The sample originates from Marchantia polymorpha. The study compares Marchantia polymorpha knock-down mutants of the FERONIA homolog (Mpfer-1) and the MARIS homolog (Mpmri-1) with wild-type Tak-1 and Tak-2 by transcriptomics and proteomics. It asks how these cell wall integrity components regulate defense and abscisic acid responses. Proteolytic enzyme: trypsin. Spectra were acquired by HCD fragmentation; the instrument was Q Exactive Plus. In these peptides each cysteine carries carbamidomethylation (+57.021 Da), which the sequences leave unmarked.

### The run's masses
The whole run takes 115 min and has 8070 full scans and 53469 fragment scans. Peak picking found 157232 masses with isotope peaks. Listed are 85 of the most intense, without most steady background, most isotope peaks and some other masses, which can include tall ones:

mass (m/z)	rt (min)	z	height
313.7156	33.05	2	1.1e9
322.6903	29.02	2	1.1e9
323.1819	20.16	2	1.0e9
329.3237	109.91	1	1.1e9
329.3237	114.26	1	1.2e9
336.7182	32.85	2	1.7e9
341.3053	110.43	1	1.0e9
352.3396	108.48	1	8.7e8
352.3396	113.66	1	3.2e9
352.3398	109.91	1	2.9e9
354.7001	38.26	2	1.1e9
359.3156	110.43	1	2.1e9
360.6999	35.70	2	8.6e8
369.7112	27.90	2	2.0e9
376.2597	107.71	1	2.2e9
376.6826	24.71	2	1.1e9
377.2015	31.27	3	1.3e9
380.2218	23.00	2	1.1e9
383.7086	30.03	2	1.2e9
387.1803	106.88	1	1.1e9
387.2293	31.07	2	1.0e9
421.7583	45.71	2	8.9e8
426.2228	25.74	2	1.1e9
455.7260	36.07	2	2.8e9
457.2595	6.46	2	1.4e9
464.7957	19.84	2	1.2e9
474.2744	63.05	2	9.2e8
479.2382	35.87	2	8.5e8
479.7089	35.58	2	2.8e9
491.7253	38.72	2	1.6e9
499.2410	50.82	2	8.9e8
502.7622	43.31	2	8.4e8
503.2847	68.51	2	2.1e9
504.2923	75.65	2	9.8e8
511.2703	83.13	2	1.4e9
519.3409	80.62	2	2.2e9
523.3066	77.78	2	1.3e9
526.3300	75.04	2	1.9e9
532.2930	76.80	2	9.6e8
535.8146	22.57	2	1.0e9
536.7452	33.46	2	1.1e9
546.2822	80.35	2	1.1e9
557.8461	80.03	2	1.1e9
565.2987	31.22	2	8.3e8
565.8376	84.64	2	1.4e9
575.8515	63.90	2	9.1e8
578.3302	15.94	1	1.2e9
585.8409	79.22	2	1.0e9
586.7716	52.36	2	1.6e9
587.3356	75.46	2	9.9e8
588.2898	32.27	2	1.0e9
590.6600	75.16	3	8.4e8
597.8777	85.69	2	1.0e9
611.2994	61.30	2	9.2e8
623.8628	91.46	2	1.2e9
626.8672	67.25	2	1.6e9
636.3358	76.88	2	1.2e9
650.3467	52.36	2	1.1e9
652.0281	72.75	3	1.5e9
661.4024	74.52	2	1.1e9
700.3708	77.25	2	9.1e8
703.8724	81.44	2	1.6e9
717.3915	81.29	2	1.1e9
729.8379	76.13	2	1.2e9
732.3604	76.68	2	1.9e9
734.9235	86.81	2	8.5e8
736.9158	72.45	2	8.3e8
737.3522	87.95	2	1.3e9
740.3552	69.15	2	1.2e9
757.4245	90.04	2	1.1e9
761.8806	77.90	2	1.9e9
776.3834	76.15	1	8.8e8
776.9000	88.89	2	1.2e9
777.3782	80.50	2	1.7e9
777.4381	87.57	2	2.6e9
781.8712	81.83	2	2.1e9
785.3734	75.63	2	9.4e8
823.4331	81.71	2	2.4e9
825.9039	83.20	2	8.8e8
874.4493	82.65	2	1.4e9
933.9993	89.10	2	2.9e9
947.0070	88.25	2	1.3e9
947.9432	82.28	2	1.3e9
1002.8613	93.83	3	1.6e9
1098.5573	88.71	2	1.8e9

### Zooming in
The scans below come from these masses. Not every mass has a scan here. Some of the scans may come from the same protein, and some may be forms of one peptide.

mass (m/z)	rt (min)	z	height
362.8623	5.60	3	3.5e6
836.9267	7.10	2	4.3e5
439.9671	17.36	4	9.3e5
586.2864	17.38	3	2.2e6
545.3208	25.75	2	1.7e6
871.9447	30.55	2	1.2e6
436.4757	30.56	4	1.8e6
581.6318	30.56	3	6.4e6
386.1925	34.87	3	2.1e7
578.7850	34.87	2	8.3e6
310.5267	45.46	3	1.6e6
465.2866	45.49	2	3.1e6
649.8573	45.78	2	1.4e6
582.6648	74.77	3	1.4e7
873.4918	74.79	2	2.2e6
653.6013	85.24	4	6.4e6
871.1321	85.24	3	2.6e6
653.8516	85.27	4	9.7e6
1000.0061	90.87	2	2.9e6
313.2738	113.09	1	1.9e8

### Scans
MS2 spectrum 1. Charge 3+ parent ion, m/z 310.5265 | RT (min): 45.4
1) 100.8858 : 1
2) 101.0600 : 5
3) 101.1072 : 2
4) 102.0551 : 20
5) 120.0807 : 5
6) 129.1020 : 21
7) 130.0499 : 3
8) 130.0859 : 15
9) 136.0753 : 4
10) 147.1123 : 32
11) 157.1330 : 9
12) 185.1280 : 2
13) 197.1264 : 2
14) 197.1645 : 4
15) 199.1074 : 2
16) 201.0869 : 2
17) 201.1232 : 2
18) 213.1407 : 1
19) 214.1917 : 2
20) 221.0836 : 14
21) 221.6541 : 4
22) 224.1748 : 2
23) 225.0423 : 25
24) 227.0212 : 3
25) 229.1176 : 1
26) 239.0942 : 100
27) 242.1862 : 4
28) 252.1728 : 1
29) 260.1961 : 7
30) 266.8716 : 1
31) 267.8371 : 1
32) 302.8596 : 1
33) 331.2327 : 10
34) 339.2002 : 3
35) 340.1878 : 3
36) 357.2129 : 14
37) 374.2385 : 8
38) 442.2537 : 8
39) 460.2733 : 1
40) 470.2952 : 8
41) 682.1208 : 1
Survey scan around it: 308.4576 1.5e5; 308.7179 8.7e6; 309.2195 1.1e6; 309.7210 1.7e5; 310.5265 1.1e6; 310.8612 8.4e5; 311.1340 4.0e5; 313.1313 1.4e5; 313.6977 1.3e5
Match: KLDIEAIK, firm, 99%
Protein: Tubby C-terminal domain-containing protein (AXG93_3271s1140, A0A176VPG2)
Peak identities: a(1) = 101.11, E immonium = 102.06, y(1)-H2O = 129.10, y(1)-NH3 = 130.09, y(1) = 147.11, a(2) = 214.19, b(2)-H2O = 224.17, b(2) = 242.19, y(2) = 260.20, y(3) = 331.23, b(3)-H2O = 339.20, b(3)-NH3 = 340.19, b(3) = 357.21, y(4) = 460.27, b(4) = 470.30

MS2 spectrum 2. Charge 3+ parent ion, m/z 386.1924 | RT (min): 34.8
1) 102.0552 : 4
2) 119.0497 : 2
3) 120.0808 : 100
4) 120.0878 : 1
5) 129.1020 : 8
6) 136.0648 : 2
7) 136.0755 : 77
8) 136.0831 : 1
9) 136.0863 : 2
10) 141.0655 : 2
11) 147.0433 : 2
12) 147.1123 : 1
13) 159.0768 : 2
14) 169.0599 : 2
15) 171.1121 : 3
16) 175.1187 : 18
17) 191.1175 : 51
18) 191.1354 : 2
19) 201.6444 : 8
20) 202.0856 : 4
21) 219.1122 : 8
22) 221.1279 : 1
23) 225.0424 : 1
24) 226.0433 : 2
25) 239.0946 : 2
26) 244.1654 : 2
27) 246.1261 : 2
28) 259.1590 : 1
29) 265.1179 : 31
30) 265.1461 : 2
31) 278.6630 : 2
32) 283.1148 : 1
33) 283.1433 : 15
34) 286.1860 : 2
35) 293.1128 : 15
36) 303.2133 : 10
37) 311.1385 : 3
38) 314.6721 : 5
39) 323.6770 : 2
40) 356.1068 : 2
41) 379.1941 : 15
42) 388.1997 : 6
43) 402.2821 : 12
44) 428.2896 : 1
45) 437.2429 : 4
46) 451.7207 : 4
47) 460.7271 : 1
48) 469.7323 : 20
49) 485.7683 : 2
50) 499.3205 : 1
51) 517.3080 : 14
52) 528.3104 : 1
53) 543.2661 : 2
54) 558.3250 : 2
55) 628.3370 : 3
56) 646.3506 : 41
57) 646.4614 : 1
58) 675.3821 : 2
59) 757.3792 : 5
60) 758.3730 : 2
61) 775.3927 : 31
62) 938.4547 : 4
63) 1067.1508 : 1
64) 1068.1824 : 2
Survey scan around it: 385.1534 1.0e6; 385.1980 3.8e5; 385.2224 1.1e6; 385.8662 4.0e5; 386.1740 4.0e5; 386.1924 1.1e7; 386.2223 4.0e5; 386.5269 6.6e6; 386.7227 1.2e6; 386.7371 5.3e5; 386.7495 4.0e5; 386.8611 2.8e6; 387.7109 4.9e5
Match: AFYEEDVKR, firm, 99%
Protein: V-type proton ATPase subunit (AXG93_2834s1090, A0A176WF55)
Peak identities: E immonium = 102.06, F immonium = 120.08, Y immonium = 136.08, y(1) = 175.12, a(2) = 191.12, y(3)²⁺ = 201.64, b(2) = 219.11, y(4)²⁺ = 259.16, int YE-CO = 265.12, int FY-CO = 283.14, y(2)-NH3 = 286.19, int YE = 293.11, y(2) = 303.21, int FY = 311.14, y(5)-H2O²⁺ = 314.67, y(5)²⁺ = 323.68, y(6)-H2O²⁺ = 379.19, y(6)²⁺ = 388.20, y(3) = 402.28, y(7)-H2O²⁺ = 460.73, y(7)²⁺ = 469.73, y(4) = 517.31, y(8)²⁺ = 543.27, y(5)-H2O = 628.34, y(5) = 646.35, y(6)-H2O = 757.38, y(6)-NH3 = 758.37, y(6) = 775.39, y(7) = 938.45

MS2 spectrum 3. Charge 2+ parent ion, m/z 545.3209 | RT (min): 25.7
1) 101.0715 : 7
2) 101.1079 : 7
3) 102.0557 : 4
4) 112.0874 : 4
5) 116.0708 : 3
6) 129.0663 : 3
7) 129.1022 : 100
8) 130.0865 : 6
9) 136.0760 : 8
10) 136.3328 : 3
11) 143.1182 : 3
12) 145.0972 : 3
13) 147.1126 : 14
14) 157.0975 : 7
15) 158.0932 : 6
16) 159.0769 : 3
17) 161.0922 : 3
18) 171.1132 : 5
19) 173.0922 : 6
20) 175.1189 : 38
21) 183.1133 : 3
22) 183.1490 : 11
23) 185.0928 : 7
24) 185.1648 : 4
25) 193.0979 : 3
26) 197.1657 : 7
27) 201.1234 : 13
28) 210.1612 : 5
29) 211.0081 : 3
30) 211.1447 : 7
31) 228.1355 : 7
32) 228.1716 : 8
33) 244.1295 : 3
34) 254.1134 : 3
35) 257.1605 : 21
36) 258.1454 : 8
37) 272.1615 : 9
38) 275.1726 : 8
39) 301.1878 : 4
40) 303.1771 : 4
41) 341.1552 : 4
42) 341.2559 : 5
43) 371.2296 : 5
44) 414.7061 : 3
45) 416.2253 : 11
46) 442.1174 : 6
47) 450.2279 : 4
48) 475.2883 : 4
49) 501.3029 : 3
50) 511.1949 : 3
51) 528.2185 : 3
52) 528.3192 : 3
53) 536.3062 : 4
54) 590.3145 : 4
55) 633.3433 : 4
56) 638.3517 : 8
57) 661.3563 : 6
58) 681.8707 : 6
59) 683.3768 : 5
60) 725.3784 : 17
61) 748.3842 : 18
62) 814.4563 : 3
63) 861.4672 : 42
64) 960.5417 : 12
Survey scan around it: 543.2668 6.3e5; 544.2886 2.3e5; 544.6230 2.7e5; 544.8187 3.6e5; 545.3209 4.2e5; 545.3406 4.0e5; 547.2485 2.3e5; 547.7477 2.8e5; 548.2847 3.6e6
Match: KVISADSIQK picked at isotope +1, firm, 99%
Protein: Uncharacterized protein (AXG93_1154s1320, A0A176WRB7)
Peak identities: Q immonium = 101.07, a(1) = 101.11, y(1)-H2O = 129.10, y(1)-NH3 = 130.09, y(1) = 147.11, b(2)-H2O = 210.16, b(2)-NH3 = 211.14, b(2) = 228.17, y(2)-H2O = 257.16, y(2)-NH3 = 258.15, int ISA = 272.16, y(2) = 275.17, b(3) = 341.26, y(3)-NH3 = 371.23, y(4) = 475.29, p-NH3²⁺ = 536.31, y(5) = 590.31, y(6) = 661.36, b(7)-H2O = 683.38, y(7) = 748.38, b(8) = 814.46, y(8) = 861.47, y(9) = 960.54

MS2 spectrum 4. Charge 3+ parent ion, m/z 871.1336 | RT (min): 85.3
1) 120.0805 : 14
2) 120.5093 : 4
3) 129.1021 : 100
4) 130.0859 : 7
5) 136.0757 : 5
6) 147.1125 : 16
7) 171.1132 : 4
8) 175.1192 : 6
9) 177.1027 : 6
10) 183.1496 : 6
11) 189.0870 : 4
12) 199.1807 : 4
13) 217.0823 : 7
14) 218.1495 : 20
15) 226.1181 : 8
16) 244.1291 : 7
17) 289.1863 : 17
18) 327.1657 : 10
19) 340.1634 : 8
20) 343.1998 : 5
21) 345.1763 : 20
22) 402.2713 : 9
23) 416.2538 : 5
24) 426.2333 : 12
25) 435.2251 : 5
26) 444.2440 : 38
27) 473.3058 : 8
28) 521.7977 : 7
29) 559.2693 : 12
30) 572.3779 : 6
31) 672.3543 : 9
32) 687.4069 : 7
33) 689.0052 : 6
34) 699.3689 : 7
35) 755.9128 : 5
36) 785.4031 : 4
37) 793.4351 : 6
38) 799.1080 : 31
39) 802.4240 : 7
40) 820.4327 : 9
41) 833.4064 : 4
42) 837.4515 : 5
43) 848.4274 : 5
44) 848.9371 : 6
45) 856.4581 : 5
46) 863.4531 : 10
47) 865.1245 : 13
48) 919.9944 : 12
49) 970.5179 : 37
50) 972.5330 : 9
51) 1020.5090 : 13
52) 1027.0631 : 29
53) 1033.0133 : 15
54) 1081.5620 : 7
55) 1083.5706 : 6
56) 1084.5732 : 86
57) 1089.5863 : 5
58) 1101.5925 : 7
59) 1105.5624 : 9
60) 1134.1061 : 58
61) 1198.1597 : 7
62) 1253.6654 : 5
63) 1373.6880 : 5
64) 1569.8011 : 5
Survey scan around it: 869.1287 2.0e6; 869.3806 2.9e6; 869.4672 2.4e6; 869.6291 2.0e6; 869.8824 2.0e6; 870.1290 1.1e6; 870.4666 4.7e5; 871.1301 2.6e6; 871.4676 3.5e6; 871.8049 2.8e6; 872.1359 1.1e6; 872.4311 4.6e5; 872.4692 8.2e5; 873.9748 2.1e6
Match: TDKVDITLRPEELEGLDDVALAAK, firm, 99%
Protein: PSP proline-rich domain-containing protein (AXG93_2145s1220, A0A176VZJ5)
Peak identities: y(1)-H2O = 129.10, y(1)-NH3 = 130.09, y(1) = 147.11, int GL = 171.11, a(2) = 189.09, b(2) = 217.08, y(2) = 218.15, int DK = 244.13, y(3) = 289.19, b(3)-H2O = 327.17, int DKV = 343.20, b(3) = 345.18, y(4) = 402.27, b(4)-H2O = 426.23, b(4) = 444.24, y(5) = 473.31, b(9)²⁺ = 521.80, b(5) = 559.27, y(6) = 572.38, b(6) = 672.35, y(7) = 687.41, b(12)²⁺ = 699.37, b(13)²⁺ = 755.91, y(15)²⁺ = 785.40, y(22)³⁺ = 799.11, y(8) = 802.42, b(14)²⁺ = 820.43, y(23)³⁺ = 837.45, b(15)²⁺ = 848.94, y(16)²⁺ = 863.45, p-H2O³⁺ = 865.12, y(17)²⁺ = 919.99, y(18)²⁺ = 970.52, y(10) = 972.53, b(18)²⁺ = 1020.51, y(19)²⁺ = 1027.06, y(11)-H2O = 1083.57, y(20)²⁺ = 1084.57, b(20)²⁺ = 1105.56, y(21)²⁺ = 1134.11, y(22)²⁺ = 1198.16, y(15) = 1569.80

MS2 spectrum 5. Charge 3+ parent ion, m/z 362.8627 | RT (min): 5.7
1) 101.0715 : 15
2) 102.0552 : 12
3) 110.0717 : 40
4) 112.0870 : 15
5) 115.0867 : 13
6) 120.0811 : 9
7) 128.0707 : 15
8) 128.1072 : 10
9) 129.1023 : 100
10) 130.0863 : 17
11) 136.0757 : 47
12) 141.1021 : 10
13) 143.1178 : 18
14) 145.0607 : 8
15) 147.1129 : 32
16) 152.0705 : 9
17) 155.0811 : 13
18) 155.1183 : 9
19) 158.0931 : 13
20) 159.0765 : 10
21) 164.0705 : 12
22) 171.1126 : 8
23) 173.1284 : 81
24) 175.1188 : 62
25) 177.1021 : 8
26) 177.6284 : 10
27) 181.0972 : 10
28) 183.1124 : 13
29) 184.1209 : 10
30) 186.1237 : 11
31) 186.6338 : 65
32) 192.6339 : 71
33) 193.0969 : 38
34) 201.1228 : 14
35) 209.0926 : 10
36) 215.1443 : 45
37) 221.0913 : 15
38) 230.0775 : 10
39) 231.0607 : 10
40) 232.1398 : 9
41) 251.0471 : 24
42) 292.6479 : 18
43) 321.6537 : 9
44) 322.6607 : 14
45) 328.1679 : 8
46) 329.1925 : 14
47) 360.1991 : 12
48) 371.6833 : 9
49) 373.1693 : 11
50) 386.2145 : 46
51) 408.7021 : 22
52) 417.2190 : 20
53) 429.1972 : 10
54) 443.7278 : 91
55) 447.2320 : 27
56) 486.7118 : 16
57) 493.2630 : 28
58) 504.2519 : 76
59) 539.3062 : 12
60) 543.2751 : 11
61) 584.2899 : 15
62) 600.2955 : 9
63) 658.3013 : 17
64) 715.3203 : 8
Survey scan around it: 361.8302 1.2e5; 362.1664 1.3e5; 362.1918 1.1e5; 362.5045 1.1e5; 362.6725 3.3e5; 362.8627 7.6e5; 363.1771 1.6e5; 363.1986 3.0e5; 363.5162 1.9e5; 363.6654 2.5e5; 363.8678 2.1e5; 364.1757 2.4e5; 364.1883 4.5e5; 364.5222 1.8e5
Match: TVDNTPQRR, fair, 70%
Protein: Maspardin (AXG93_948s1240, A0A176VIW2), if the peptide is right
Peak identities: Q immonium = 101.07, R-NH3 immonium = 112.09, y(1)-NH3 = 158.09, a(2) = 173.13, y(1) = 175.12, b(2)-H2O = 183.11, b(2) = 201.12, y(5)²⁺ = 329.19, y(6)²⁺ = 386.21, y(7)²⁺ = 443.73, y(8)²⁺ = 493.26, y(4)-NH3 = 539.31

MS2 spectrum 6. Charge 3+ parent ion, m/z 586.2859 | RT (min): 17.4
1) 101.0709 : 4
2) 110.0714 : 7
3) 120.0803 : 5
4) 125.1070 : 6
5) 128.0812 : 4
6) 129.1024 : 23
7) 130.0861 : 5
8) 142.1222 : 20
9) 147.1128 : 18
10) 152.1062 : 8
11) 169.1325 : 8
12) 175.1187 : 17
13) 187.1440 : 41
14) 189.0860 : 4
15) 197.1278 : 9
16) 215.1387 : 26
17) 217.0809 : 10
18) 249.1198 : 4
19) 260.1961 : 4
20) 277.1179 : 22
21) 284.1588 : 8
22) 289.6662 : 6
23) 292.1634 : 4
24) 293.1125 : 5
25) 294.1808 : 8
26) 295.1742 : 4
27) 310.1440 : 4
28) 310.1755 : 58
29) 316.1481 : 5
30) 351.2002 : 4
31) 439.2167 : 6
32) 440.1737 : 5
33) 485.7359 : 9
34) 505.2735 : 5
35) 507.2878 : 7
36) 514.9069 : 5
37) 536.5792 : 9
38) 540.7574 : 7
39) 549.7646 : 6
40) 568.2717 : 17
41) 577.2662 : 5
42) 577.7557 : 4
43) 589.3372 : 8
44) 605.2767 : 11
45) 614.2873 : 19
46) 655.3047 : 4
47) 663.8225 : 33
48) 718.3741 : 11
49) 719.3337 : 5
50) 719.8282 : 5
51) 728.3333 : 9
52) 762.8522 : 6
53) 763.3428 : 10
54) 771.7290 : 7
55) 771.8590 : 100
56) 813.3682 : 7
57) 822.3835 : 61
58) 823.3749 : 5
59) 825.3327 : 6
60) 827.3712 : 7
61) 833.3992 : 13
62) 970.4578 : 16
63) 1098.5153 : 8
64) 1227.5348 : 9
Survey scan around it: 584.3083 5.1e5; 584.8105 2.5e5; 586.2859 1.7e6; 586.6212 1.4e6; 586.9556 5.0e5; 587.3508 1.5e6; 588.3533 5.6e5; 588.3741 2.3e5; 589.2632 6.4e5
Match: LTSEVEQHDEGQTKR, firm, 99%
Protein: Uncharacterized protein (AXG93_1154s1320, A0A176WRB7)
Peak identities: Q immonium = 101.07, H immonium = 110.07, y(1) = 175.12, a(2) = 187.14, int TS = 189.09, b(2)-H2O = 197.13, b(2) = 215.14, int SE = 217.08, b(3)-H2O = 284.16, y(5)²⁺ = 295.17, int SEV = 316.15, y(8)²⁺ = 485.74, y(13)³⁺ = 514.91, y(9)-H2O²⁺ = 540.76, y(9)²⁺ = 549.76, y(5) = 589.34, y(10)-H2O²⁺ = 605.28, y(10)²⁺ = 614.29, y(11)-NH3²⁺ = 655.30, y(11)²⁺ = 663.82, y(6) = 718.37, y(12)-H2O²⁺ = 719.33, y(12)-NH3²⁺ = 719.83, y(12)²⁺ = 728.33, y(13)-H2O²⁺ = 762.85, y(13)-NH3²⁺ = 763.34, y(13)²⁺ = 771.86, y(14)-H2O²⁺ = 813.37, y(14)²⁺ = 822.38, y(7) = 833.40, y(8) = 970.46, y(9) = 1098.52

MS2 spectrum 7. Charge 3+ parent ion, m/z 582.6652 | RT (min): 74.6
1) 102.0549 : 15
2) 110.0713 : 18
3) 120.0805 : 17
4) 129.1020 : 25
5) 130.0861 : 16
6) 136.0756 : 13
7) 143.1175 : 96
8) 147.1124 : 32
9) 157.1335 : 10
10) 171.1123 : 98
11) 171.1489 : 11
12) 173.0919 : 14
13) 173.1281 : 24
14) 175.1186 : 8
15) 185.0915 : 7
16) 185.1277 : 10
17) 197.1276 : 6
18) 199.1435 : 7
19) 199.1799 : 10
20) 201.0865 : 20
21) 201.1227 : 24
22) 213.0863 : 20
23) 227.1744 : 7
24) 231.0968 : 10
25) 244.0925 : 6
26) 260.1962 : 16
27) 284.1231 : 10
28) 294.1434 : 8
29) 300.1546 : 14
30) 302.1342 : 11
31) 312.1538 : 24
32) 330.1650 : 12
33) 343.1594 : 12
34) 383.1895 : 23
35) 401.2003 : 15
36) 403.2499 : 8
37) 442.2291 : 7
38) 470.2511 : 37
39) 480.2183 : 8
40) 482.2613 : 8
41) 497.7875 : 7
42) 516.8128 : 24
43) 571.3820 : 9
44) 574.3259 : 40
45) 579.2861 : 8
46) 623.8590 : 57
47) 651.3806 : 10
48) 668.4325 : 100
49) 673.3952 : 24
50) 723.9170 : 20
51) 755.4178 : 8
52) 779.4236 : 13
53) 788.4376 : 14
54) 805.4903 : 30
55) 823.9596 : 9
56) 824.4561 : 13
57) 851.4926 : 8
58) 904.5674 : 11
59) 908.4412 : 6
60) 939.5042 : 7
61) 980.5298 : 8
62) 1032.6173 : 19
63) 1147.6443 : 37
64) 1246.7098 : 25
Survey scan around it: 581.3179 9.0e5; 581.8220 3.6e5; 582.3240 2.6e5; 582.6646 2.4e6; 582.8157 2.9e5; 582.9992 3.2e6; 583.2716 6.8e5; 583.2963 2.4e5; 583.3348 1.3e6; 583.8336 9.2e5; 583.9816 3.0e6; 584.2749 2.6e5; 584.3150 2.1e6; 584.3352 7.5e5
Match: VAETVVDGAVHPPTLLK, firm, 99%
Protein: PSP proline-rich domain-containing protein (AXG93_2145s1220, A0A176VZJ5)
Peak identities: E immonium = 102.05, H immonium = 110.07, y(1)-H2O = 129.10, y(1)-NH3 = 130.09, a(2) = 143.12, y(1) = 147.11, b(2) = 171.11, int VV-CO = 171.15, int AE-CO = 173.09, int TV-CO = 173.13, int VV = 199.14, int LL-CO = 199.18, int AE = 201.09, int TV = 201.12, int ET-H2O = 213.09, int LL = 227.17, int ET = 231.10, int DGA = 244.09, y(2) = 260.20, int AET-H2O = 284.12, b(3) = 300.15, int AET = 302.13, int ETV-H2O = 312.15, int ETV = 330.17, int VDGA = 343.16, b(4)-H2O = 383.19, b(4) = 401.20, y(7)²⁺ = 403.25, b(5)-H2O = 482.26, y(10)²⁺ = 516.81, y(5) = 571.38, y(11)²⁺ = 574.33, y(12)²⁺ = 623.86, y(6) = 668.43, y(13)²⁺ = 673.40, y(14)²⁺ = 723.92, y(15)²⁺ = 788.44, y(7) = 805.49, y(16)²⁺ = 823.96, y(16)²⁺ M+1 = 824.46, y(8) = 904.57, y(10) = 1032.62, y(11) = 1147.64, y(12) = 1246.71

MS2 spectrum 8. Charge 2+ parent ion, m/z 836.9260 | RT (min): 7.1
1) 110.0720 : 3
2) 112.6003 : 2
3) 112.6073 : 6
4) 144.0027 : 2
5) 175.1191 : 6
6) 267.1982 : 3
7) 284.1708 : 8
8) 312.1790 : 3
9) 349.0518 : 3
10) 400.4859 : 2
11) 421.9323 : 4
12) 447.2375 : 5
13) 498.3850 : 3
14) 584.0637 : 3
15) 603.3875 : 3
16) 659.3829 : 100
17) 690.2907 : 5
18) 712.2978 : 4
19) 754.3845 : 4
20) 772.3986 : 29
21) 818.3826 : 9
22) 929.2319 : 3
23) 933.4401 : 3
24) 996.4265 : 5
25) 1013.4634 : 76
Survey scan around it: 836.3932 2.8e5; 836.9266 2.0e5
Match: no reliable match

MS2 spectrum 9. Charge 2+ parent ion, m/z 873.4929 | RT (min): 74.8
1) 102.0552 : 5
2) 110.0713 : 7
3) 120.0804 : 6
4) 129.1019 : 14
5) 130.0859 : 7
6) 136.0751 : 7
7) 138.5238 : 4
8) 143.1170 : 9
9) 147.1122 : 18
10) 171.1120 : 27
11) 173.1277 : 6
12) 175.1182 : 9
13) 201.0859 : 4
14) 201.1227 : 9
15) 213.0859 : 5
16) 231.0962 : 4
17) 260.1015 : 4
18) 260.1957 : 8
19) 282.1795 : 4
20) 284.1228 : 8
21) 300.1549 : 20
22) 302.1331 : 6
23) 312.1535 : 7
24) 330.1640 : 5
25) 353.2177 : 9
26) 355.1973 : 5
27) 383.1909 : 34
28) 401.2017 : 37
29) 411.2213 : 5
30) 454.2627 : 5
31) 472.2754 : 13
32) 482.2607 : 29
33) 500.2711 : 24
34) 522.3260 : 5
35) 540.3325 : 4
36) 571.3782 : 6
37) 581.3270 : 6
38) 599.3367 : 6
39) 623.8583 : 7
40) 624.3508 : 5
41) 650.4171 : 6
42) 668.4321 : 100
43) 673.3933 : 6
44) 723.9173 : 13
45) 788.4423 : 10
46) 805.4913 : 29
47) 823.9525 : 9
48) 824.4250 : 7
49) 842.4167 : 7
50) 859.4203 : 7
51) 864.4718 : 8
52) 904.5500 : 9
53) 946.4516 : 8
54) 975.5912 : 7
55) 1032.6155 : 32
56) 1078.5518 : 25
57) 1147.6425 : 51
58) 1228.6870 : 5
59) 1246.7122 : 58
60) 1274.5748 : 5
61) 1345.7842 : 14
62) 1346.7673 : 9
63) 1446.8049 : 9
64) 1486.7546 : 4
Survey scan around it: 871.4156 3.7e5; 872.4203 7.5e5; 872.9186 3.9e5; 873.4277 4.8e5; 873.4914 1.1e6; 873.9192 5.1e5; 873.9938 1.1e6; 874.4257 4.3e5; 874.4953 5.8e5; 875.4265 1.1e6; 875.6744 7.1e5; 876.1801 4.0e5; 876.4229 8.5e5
The same neutral mass as scan 7, in a different charge state and at about the same time. Shared peaks include scan 7's y(10), y(11), y(12), y(12)²⁺, y(13)²⁺, y(14)²⁺, y(15)²⁺ and y(16)²⁺.
Match: VAETVVDGAVHPPTLLK, firm, 99%
Protein: PSP proline-rich domain-containing protein (AXG93_2145s1220, A0A176VZJ5)
Peak identities: E immonium = 102.06, H immonium = 110.07, y(1)-H2O = 129.10, y(1)-NH3 = 130.09, a(2) = 143.12, y(1) = 147.11, b(2) = 171.11, int TV-CO = 173.13, int AE = 201.09, int TV = 201.12, int ET-H2O = 213.09, int ET = 231.10, y(2) = 260.20, int AET-H2O = 284.12, b(3) = 300.15, int AET = 302.13, int ETV-H2O = 312.15, int ETV = 330.16, b(4)-H2O = 383.19, b(4) = 401.20, a(5) = 472.28, b(5)-H2O = 482.26, b(5) = 500.27, int PPTLL = 522.33, y(5) = 571.38, b(6)-H2O = 581.33, b(6) = 599.34, y(12)²⁺ = 623.86, y(6)-H2O = 650.42, y(6) = 668.43, y(13)²⁺ = 673.39, y(14)²⁺ = 723.92, y(15)²⁺ = 788.44, y(7) = 805.49, y(16)²⁺ = 823.95, b(9) = 842.42, y(8) = 904.55, y(9) = 975.59, y(10) = 1032.62, b(11) = 1078.55, y(11) = 1147.64, y(12) = 1246.71, y(13) = 1345.78

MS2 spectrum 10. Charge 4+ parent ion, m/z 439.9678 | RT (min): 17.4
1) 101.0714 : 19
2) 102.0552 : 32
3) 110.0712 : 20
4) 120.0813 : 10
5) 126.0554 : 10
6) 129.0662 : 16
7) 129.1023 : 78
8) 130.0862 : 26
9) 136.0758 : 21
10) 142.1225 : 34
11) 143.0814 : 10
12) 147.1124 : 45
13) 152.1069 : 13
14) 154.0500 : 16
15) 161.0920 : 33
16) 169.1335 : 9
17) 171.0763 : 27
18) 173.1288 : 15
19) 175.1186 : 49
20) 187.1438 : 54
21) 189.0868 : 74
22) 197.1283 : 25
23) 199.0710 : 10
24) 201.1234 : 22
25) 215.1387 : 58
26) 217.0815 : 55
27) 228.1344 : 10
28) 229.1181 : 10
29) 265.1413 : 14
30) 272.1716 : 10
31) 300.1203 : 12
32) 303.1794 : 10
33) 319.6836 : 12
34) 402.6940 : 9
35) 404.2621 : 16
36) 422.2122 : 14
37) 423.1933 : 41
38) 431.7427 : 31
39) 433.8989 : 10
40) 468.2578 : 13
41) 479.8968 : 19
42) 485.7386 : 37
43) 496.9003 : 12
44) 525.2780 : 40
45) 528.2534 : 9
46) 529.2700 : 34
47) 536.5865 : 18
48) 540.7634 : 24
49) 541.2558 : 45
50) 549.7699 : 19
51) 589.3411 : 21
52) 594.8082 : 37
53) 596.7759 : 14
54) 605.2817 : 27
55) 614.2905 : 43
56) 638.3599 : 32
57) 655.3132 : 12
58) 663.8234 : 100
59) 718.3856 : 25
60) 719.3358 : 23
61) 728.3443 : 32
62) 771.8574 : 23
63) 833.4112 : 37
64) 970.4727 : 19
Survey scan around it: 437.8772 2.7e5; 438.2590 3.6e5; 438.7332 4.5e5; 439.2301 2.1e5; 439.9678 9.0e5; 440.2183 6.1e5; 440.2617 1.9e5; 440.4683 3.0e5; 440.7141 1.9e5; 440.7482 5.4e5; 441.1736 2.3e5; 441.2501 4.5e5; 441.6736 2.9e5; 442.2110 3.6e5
The same neutral mass as scan 6, at another charge and at about the same time. The peaks in common include scan 6's y(7), y(8), y(8)²⁺, y(9)²⁺, y(10)²⁺, y(11)²⁺, y(12)²⁺ and y(13)²⁺.
Match: LTSEVEQHDEGQTKR, firm, 99%
Protein: Uncharacterized protein (AXG93_1154s1320, A0A176WRB7)
Peak identities: Q immonium = 101.07, E immonium = 102.06, H immonium = 110.07, int TS-CO = 161.09, int TS-H2O = 171.08, y(1) = 175.12, a(2) = 187.14, int TS = 189.09, b(2)-H2O = 197.13, int SE-H2O = 199.07, int EV-CO = 201.12, b(2) = 215.14, int SE = 217.08, int EV = 229.12, y(3) = 404.26, y(8)²⁺ = 485.74, b(14)³⁺ = 528.25, y(9)-H2O²⁺ = 540.76, y(9)-NH3²⁺ = 541.26, y(9)²⁺ = 549.77, y(5) = 589.34, y(10)-H2O²⁺ = 605.28, y(10)²⁺ = 614.29, y(11)-NH3²⁺ = 655.31, y(11)²⁺ = 663.82, y(6) = 718.39, y(12)-H2O²⁺ = 719.34, y(12)²⁺ = 728.34, y(13)²⁺ = 771.86, y(7) = 833.41, y(8) = 970.47

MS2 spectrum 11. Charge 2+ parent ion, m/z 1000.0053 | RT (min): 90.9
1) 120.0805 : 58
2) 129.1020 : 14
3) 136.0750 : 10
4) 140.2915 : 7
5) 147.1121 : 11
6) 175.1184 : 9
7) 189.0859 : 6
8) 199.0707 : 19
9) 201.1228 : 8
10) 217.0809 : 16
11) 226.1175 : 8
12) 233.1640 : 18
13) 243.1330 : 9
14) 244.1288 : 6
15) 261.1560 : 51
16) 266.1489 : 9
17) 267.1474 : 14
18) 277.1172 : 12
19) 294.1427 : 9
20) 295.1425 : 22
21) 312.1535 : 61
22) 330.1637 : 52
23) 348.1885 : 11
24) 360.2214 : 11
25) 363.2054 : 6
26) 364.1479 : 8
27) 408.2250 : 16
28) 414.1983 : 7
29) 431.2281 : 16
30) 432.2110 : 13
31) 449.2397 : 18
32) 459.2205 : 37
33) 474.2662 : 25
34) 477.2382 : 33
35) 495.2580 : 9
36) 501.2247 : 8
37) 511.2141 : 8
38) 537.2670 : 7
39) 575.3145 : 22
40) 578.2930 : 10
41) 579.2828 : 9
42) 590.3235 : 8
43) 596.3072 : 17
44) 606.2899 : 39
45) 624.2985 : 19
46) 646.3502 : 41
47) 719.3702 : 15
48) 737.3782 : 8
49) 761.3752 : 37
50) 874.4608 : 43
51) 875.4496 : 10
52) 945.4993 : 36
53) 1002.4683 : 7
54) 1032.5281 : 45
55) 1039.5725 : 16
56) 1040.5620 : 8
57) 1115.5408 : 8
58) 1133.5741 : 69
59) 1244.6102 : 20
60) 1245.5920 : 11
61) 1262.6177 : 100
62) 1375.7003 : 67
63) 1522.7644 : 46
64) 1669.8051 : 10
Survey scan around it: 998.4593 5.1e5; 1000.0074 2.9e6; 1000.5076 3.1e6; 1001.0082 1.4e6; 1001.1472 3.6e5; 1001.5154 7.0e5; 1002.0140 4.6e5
Match: ESLFFIETSALDATNVNK, firm, 99%
Protein: Uncharacterized protein (AXG93_1154s1320, A0A176WRB7)
Peak identities: F immonium = 120.08, y(1)-H2O = 129.10, y(1) = 147.11, a(2) = 189.09, b(2)-H2O = 199.07, int SL = 201.12, b(2) = 217.08, int IE = 243.13, y(2)-NH3 = 244.13, y(2) = 261.16, int FF-CO = 267.15, int FF = 295.14, b(3)-H2O = 312.15, b(3) = 330.16, int SLF = 348.19, y(3) = 360.22, int LFF = 408.23, a(4) = 449.24, b(4)-H2O = 459.22, y(4) = 474.27, b(4) = 477.24, int SLFF = 495.26, int FFIE = 537.27, y(5) = 575.31, a(5) = 596.31, b(5)-H2O = 606.29, b(5) = 624.30, y(6) = 646.35, b(6)-H2O = 719.37, b(6) = 737.38, y(7) = 761.38, y(8) = 874.46, y(9) = 945.50, y(10) = 1032.53, y(11) = 1133.57, y(12)-H2O = 1244.61, y(12)-NH3 = 1245.59, y(12) = 1262.62, y(13) = 1375.70, y(14) = 1522.76

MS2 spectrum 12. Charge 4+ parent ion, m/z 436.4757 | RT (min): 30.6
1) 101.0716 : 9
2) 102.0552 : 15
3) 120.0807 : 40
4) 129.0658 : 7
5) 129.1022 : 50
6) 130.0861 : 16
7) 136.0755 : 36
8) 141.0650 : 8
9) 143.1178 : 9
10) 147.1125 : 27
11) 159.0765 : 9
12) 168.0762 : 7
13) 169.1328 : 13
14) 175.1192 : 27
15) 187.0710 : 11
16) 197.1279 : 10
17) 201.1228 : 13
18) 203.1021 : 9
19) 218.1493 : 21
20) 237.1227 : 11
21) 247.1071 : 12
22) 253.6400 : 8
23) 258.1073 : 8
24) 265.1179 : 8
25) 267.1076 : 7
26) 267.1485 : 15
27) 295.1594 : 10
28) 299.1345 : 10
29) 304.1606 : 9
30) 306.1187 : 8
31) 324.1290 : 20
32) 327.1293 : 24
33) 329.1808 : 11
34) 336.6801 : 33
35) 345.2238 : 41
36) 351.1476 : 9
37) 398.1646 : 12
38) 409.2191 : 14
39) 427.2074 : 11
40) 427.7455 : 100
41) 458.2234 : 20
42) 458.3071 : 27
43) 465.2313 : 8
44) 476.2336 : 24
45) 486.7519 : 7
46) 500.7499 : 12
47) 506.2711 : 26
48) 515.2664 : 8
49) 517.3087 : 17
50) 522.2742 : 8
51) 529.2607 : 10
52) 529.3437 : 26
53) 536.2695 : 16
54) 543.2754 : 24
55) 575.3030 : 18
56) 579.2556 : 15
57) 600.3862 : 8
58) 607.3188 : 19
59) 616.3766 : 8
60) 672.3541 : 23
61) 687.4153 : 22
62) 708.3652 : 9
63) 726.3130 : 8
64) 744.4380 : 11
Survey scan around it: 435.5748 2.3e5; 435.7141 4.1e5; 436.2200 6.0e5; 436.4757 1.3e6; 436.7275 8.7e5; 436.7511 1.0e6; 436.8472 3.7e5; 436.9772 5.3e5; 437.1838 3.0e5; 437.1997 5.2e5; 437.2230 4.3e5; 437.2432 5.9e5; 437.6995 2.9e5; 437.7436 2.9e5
Match: KEDGIKEEAAPVEEAK, firm, 99%
Protein: PSP proline-rich domain-containing protein (AXG93_2145s1220, A0A176VZJ5)
Peak identities: E immonium = 102.06, y(1)-H2O = 129.10, y(1)-NH3 = 130.09, y(1) = 147.11, y(2)-NH3 = 201.12, y(2) = 218.15, y(3)-H2O = 329.18, y(6)²⁺ = 336.68, y(4)-H2O = 458.22, b(8)²⁺ = 465.23, y(4) = 476.23, b(9)²⁺ = 500.75, b(10)²⁺ = 536.27, b(5) = 543.28, y(5) = 575.30, y(6) = 672.35

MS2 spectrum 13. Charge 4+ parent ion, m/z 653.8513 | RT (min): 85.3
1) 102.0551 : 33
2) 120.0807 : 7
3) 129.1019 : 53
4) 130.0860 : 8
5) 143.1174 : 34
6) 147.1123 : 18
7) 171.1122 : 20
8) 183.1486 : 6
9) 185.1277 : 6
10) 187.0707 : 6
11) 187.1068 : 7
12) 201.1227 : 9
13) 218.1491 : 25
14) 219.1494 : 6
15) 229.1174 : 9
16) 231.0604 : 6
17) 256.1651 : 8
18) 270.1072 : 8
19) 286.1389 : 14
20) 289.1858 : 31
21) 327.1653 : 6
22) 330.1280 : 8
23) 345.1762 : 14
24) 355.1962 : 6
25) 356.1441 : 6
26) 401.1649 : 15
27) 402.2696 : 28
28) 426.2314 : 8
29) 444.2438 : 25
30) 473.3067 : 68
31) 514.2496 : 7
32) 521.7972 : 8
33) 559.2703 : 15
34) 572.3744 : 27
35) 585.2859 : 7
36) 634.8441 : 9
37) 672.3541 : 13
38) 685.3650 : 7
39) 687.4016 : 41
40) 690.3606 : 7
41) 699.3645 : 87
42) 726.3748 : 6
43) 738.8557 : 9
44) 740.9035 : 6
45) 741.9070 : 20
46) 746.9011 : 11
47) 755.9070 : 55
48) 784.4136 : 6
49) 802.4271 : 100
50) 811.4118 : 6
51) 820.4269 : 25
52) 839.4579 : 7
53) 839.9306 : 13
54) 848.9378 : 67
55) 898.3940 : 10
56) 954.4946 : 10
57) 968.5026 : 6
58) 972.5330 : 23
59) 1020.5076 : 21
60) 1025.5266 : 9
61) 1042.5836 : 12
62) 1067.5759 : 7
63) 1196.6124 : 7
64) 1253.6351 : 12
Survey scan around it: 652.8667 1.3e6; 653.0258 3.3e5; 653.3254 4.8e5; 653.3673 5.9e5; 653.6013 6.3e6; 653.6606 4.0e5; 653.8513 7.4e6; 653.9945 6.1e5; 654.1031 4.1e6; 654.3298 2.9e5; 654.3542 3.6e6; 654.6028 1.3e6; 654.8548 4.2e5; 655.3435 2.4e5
Match: TDKVDITLRPEELEGLDDVALAAK picked at isotope +1, firm, 99%
Protein: PSP proline-rich domain-containing protein (AXG93_2145s1220, A0A176VZJ5)
Peak identities: E immonium = 102.06, y(1)-H2O = 129.10, y(1)-NH3 = 130.09, int GL-CO = 143.12, y(1) = 147.11, int GL = 171.11, int AL = 185.13, int EG = 187.07, y(2)-NH3 = 201.12, y(2) = 218.15, int DI = 229.12, int DD = 231.06, int ALA = 256.17, int GLD = 286.14, y(3) = 289.19, b(3)-H2O = 327.17, int DDV = 330.13, b(3) = 345.18, int PEE = 356.14, int GLDD = 401.16, y(4) = 402.27, b(4)-H2O = 426.23, b(4) = 444.24, y(5) = 473.31, b(9)²⁺ = 521.80, b(5) = 559.27, y(6) = 572.37, b(11)²⁺ = 634.84, b(6) = 672.35, y(7) = 687.40, b(12)-H2O²⁺ = 690.36, b(12)²⁺ = 699.36, b(13)-H2O²⁺ = 746.90, b(13)²⁺ = 755.91, y(8)-H2O = 784.41, y(8) = 802.43, b(14)²⁺ = 820.43, b(15)-H2O²⁺ = 839.93, b(15)²⁺ = 848.94, y(10) = 972.53, b(18)²⁺ = 1020.51, b(9) = 1042.58

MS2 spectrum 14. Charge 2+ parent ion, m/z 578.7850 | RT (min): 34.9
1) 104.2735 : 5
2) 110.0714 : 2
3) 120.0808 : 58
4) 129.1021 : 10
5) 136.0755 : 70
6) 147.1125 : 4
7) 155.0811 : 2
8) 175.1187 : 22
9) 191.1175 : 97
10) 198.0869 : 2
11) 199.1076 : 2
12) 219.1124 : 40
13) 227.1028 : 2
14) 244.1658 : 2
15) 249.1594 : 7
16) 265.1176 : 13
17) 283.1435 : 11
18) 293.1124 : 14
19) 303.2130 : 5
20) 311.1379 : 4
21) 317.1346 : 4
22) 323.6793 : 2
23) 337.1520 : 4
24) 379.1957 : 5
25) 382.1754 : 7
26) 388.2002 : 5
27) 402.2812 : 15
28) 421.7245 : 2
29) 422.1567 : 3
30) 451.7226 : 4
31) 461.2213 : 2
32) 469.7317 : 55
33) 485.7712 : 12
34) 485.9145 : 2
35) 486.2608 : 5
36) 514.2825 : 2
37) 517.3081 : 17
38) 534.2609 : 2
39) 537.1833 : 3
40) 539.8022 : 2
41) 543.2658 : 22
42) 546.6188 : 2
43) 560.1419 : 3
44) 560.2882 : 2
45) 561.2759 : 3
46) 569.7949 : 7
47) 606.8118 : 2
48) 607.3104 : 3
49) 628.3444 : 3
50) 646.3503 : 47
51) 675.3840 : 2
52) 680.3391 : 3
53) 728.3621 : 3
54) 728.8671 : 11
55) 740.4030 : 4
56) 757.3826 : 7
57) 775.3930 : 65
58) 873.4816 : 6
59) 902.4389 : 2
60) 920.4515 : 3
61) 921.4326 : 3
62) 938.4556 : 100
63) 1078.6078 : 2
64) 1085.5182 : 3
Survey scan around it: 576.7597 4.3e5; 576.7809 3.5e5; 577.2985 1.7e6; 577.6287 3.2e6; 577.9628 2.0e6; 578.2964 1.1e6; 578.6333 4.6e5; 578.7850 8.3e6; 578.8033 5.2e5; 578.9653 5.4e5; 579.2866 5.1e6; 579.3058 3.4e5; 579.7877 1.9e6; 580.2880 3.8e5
Same neutral mass as scan 2, at another charge and at about the same time. Recurring here: that scan's y(4), y(5), y(5)²⁺, y(6), y(6)²⁺, y(7), y(7)²⁺ and y(8)²⁺.
Match: AFYEEDVKR, firm, 99%
Protein: V-type proton ATPase subunit (AXG93_2834s1090, A0A176WF55)
Peak identities: F immonium = 120.08, Y immonium = 136.08, y(1) = 175.12, a(2) = 191.12, b(2) = 219.11, int YE-CO = 265.12, int FY-CO = 283.14, int YE = 293.11, y(2) = 303.21, int FY = 311.14, y(5)²⁺ = 323.68, y(6)-H2O²⁺ = 379.20, b(3) = 382.18, y(6)²⁺ = 388.20, y(3) = 402.28, int YEE = 422.16, y(7)-NH3²⁺ = 461.22, y(7)²⁺ = 469.73, y(4) = 517.31, y(8)-H2O²⁺ = 534.26, int YEED = 537.18, y(8)²⁺ = 543.27, y(5)-H2O = 628.34, y(5) = 646.35, y(6)-H2O = 757.38, y(6) = 775.39, y(7)-H2O = 920.45, y(7)-NH3 = 921.43, y(7) = 938.46, y(8) = 1085.52

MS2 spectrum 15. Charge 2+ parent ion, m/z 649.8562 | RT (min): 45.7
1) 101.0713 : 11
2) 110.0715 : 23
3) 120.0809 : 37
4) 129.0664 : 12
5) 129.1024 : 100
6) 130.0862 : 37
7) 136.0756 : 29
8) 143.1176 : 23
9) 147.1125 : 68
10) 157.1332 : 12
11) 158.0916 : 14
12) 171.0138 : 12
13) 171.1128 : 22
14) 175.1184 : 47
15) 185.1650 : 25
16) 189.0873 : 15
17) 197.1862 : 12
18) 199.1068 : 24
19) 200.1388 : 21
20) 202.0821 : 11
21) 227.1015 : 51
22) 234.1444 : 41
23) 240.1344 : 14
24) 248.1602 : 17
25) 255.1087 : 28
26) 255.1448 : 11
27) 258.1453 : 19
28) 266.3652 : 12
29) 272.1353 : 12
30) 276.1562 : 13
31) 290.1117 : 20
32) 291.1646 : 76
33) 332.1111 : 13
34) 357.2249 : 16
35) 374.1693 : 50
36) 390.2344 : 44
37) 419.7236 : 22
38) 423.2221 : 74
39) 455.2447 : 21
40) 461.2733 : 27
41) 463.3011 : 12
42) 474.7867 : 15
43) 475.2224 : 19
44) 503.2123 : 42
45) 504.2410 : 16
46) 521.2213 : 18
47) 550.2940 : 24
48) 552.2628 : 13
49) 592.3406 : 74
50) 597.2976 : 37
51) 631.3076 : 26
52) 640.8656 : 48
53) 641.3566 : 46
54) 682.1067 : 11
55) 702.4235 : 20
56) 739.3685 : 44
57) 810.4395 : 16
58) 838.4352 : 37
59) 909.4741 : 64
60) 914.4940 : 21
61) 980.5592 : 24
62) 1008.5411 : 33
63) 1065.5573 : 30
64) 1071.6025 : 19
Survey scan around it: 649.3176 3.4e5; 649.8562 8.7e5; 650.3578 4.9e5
Match: DRIPDAAVAVGSK, firm, 99%
Protein: Maspardin (AXG93_948s1240, A0A176VIW2)
Peak identities: y(1)-H2O = 129.10, y(1)-NH3 = 130.09, int AV-CO = 143.12, y(1) = 147.11, int AV = 171.11, y(2) = 234.14, b(2)-NH3 = 255.11, b(2) = 272.14, y(3) = 291.16, a(3) = 357.22, y(4) = 390.23, b(8)²⁺ = 419.72, b(9)²⁺ = 455.24, y(5) = 461.27, y(12)²⁺ = 592.34, b(5) = 597.30, y(8) = 702.42, b(7) = 739.37, a(8) = 810.44, b(8) = 838.44, b(9) = 909.47, y(10) = 914.49, b(10) = 1008.54, b(11) = 1065.56

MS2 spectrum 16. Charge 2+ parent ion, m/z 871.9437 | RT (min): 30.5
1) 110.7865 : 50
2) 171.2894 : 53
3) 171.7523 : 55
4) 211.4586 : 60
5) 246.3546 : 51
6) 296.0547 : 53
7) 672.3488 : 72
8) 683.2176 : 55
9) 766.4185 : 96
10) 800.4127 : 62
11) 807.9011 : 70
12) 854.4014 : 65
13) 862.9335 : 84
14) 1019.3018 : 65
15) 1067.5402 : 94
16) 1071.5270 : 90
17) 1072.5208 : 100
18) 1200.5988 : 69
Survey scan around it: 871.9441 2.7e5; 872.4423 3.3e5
Match: KEDGIKEEAAPVEEAK, good, 90%
Protein: PSP proline-rich domain-containing protein (AXG93_2145s1220, A0A176VZJ5)
Peak identities: y(6) = 672.35, b(7) = 800.41, y(15)²⁺ = 807.90, p-H2O²⁺ = 862.93, b(10) = 1071.53, y(10) = 1072.52, y(11) = 1200.60

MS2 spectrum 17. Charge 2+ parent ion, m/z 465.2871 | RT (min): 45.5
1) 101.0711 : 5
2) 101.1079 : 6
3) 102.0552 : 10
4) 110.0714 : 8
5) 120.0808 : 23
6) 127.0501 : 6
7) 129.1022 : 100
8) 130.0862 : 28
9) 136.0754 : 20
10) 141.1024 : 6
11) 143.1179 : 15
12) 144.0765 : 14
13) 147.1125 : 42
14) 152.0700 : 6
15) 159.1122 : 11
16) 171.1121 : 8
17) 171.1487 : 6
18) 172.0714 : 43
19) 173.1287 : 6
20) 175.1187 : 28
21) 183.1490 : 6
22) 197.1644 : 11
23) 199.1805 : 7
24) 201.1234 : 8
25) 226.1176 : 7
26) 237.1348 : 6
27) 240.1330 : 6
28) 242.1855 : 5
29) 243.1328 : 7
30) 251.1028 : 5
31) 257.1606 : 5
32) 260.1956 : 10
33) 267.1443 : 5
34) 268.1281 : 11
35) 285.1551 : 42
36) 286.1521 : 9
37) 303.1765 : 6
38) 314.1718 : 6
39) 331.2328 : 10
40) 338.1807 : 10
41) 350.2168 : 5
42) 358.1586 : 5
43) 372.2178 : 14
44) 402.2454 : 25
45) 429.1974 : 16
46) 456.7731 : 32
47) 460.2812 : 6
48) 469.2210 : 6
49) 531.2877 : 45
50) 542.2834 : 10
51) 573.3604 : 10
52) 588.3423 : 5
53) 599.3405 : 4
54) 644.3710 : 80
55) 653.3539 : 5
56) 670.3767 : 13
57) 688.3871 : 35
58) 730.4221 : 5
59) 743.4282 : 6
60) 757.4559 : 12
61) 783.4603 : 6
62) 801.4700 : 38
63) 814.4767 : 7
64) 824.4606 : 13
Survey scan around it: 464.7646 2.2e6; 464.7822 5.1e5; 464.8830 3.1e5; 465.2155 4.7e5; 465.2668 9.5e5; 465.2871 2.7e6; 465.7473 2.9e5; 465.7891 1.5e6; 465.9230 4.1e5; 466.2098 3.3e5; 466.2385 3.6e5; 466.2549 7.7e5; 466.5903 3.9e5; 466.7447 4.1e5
Same neutral mass as scan 1, at another charge and at about the same time. Shared peaks include that scan's b(2), y(1), y(2), y(3) and y(4).
Match: KLDIEAIK, firm, 99%
Protein: Tubby C-terminal domain-containing protein (AXG93_3271s1140, A0A176VPG2)
Peak identities: a(1) = 101.11, E immonium = 102.06, y(1)-H2O = 129.10, y(1)-NH3 = 130.09, y(1) = 147.11, b(2) = 242.19, y(2) = 260.20, int IEA = 314.17, y(3) = 331.23, int DIE = 358.16, int DIEA = 429.20, p-NH3²⁺ = 456.77, y(4) = 460.28, y(5) = 573.36, b(5) = 599.34, b(6)-NH3 = 653.35, b(6) = 670.38, y(6) = 688.39, b(7) = 783.46, y(7) = 801.47
Probably co-isolated: NGLLEVQR (2+), giving b(2) = 172.07, y(1) = 175.12, b(3) = 285.16, y(2) = 303.18, y(3) = 402.25, y(4) = 531.29, y(5) = 644.37, y(6) = 757.46, y(7) = 814.48

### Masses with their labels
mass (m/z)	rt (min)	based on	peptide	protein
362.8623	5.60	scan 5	TVDNTPQRR (uncertain)	Maspardin (A0A176VIW2), if the peptide is right
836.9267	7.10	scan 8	unknown	-
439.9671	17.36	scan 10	LTSEVEQHDEGQTKR	Uncharacterized protein (A0A176WRB7)
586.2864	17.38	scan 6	LTSEVEQHDEGQTKR	Uncharacterized protein (A0A176WRB7)
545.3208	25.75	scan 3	KVISADSIQK picked at isotope +1	Uncharacterized protein (A0A176WRB7)
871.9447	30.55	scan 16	KEDGIKEEAAPVEEAK	PSP proline-rich domain-containing protein (A0A176VZJ5)
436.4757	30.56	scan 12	KEDGIKEEAAPVEEAK	PSP proline-rich domain-containing protein (A0A176VZJ5)
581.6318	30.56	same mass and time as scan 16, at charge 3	KEDGIKEEAAPVEEAK	PSP proline-rich domain-containing protein (A0A176VZJ5)
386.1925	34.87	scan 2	AFYEEDVKR	V-type proton ATPase subunit (A0A176WF55)
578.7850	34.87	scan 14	AFYEEDVKR	V-type proton ATPase subunit (A0A176WF55)
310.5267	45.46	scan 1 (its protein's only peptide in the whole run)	KLDIEAIK	Tubby C-terminal domain-containing protein (A0A176VPG2) (rests on one peptide)
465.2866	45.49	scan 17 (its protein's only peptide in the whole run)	KLDIEAIK	Tubby C-terminal domain-containing protein (A0A176VPG2) (rests on one peptide)
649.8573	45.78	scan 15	DRIPDAAVAVGSK	Maspardin (A0A176VIW2)
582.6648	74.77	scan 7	VAETVVDGAVHPPTLLK	PSP proline-rich domain-containing protein (A0A176VZJ5)
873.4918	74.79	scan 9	VAETVVDGAVHPPTLLK	PSP proline-rich domain-containing protein (A0A176VZJ5)
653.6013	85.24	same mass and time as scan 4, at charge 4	TDKVDITLRPEELEGLDDVALAAK	PSP proline-rich domain-containing protein (A0A176VZJ5)
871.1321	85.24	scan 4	TDKVDITLRPEELEGLDDVALAAK	PSP proline-rich domain-containing protein (A0A176VZJ5)
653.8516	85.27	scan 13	TDKVDITLRPEELEGLDDVALAAK picked at isotope +1	PSP proline-rich domain-containing protein (A0A176VZJ5)
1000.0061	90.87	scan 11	ESLFFIETSALDATNVNK	Uncharacterized protein (A0A176WRB7)
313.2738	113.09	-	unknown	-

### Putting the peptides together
- Scans 3, 6, 10 and 11: 3 peptides of Uncharacterized protein (AXG93_1154s1320, A0A176WRB7). These scans cover residues 148-165, 181-190 and 200-214 of its 218 residues.
- Scans 4, 7, 9, 12, 13 and 16: 3 peptides of PSP proline-rich domain-containing protein (AXG93_2145s1220, A0A176VZJ5). These scans cover residues 145-161, 279-294 and 676-699 of its 746 residues.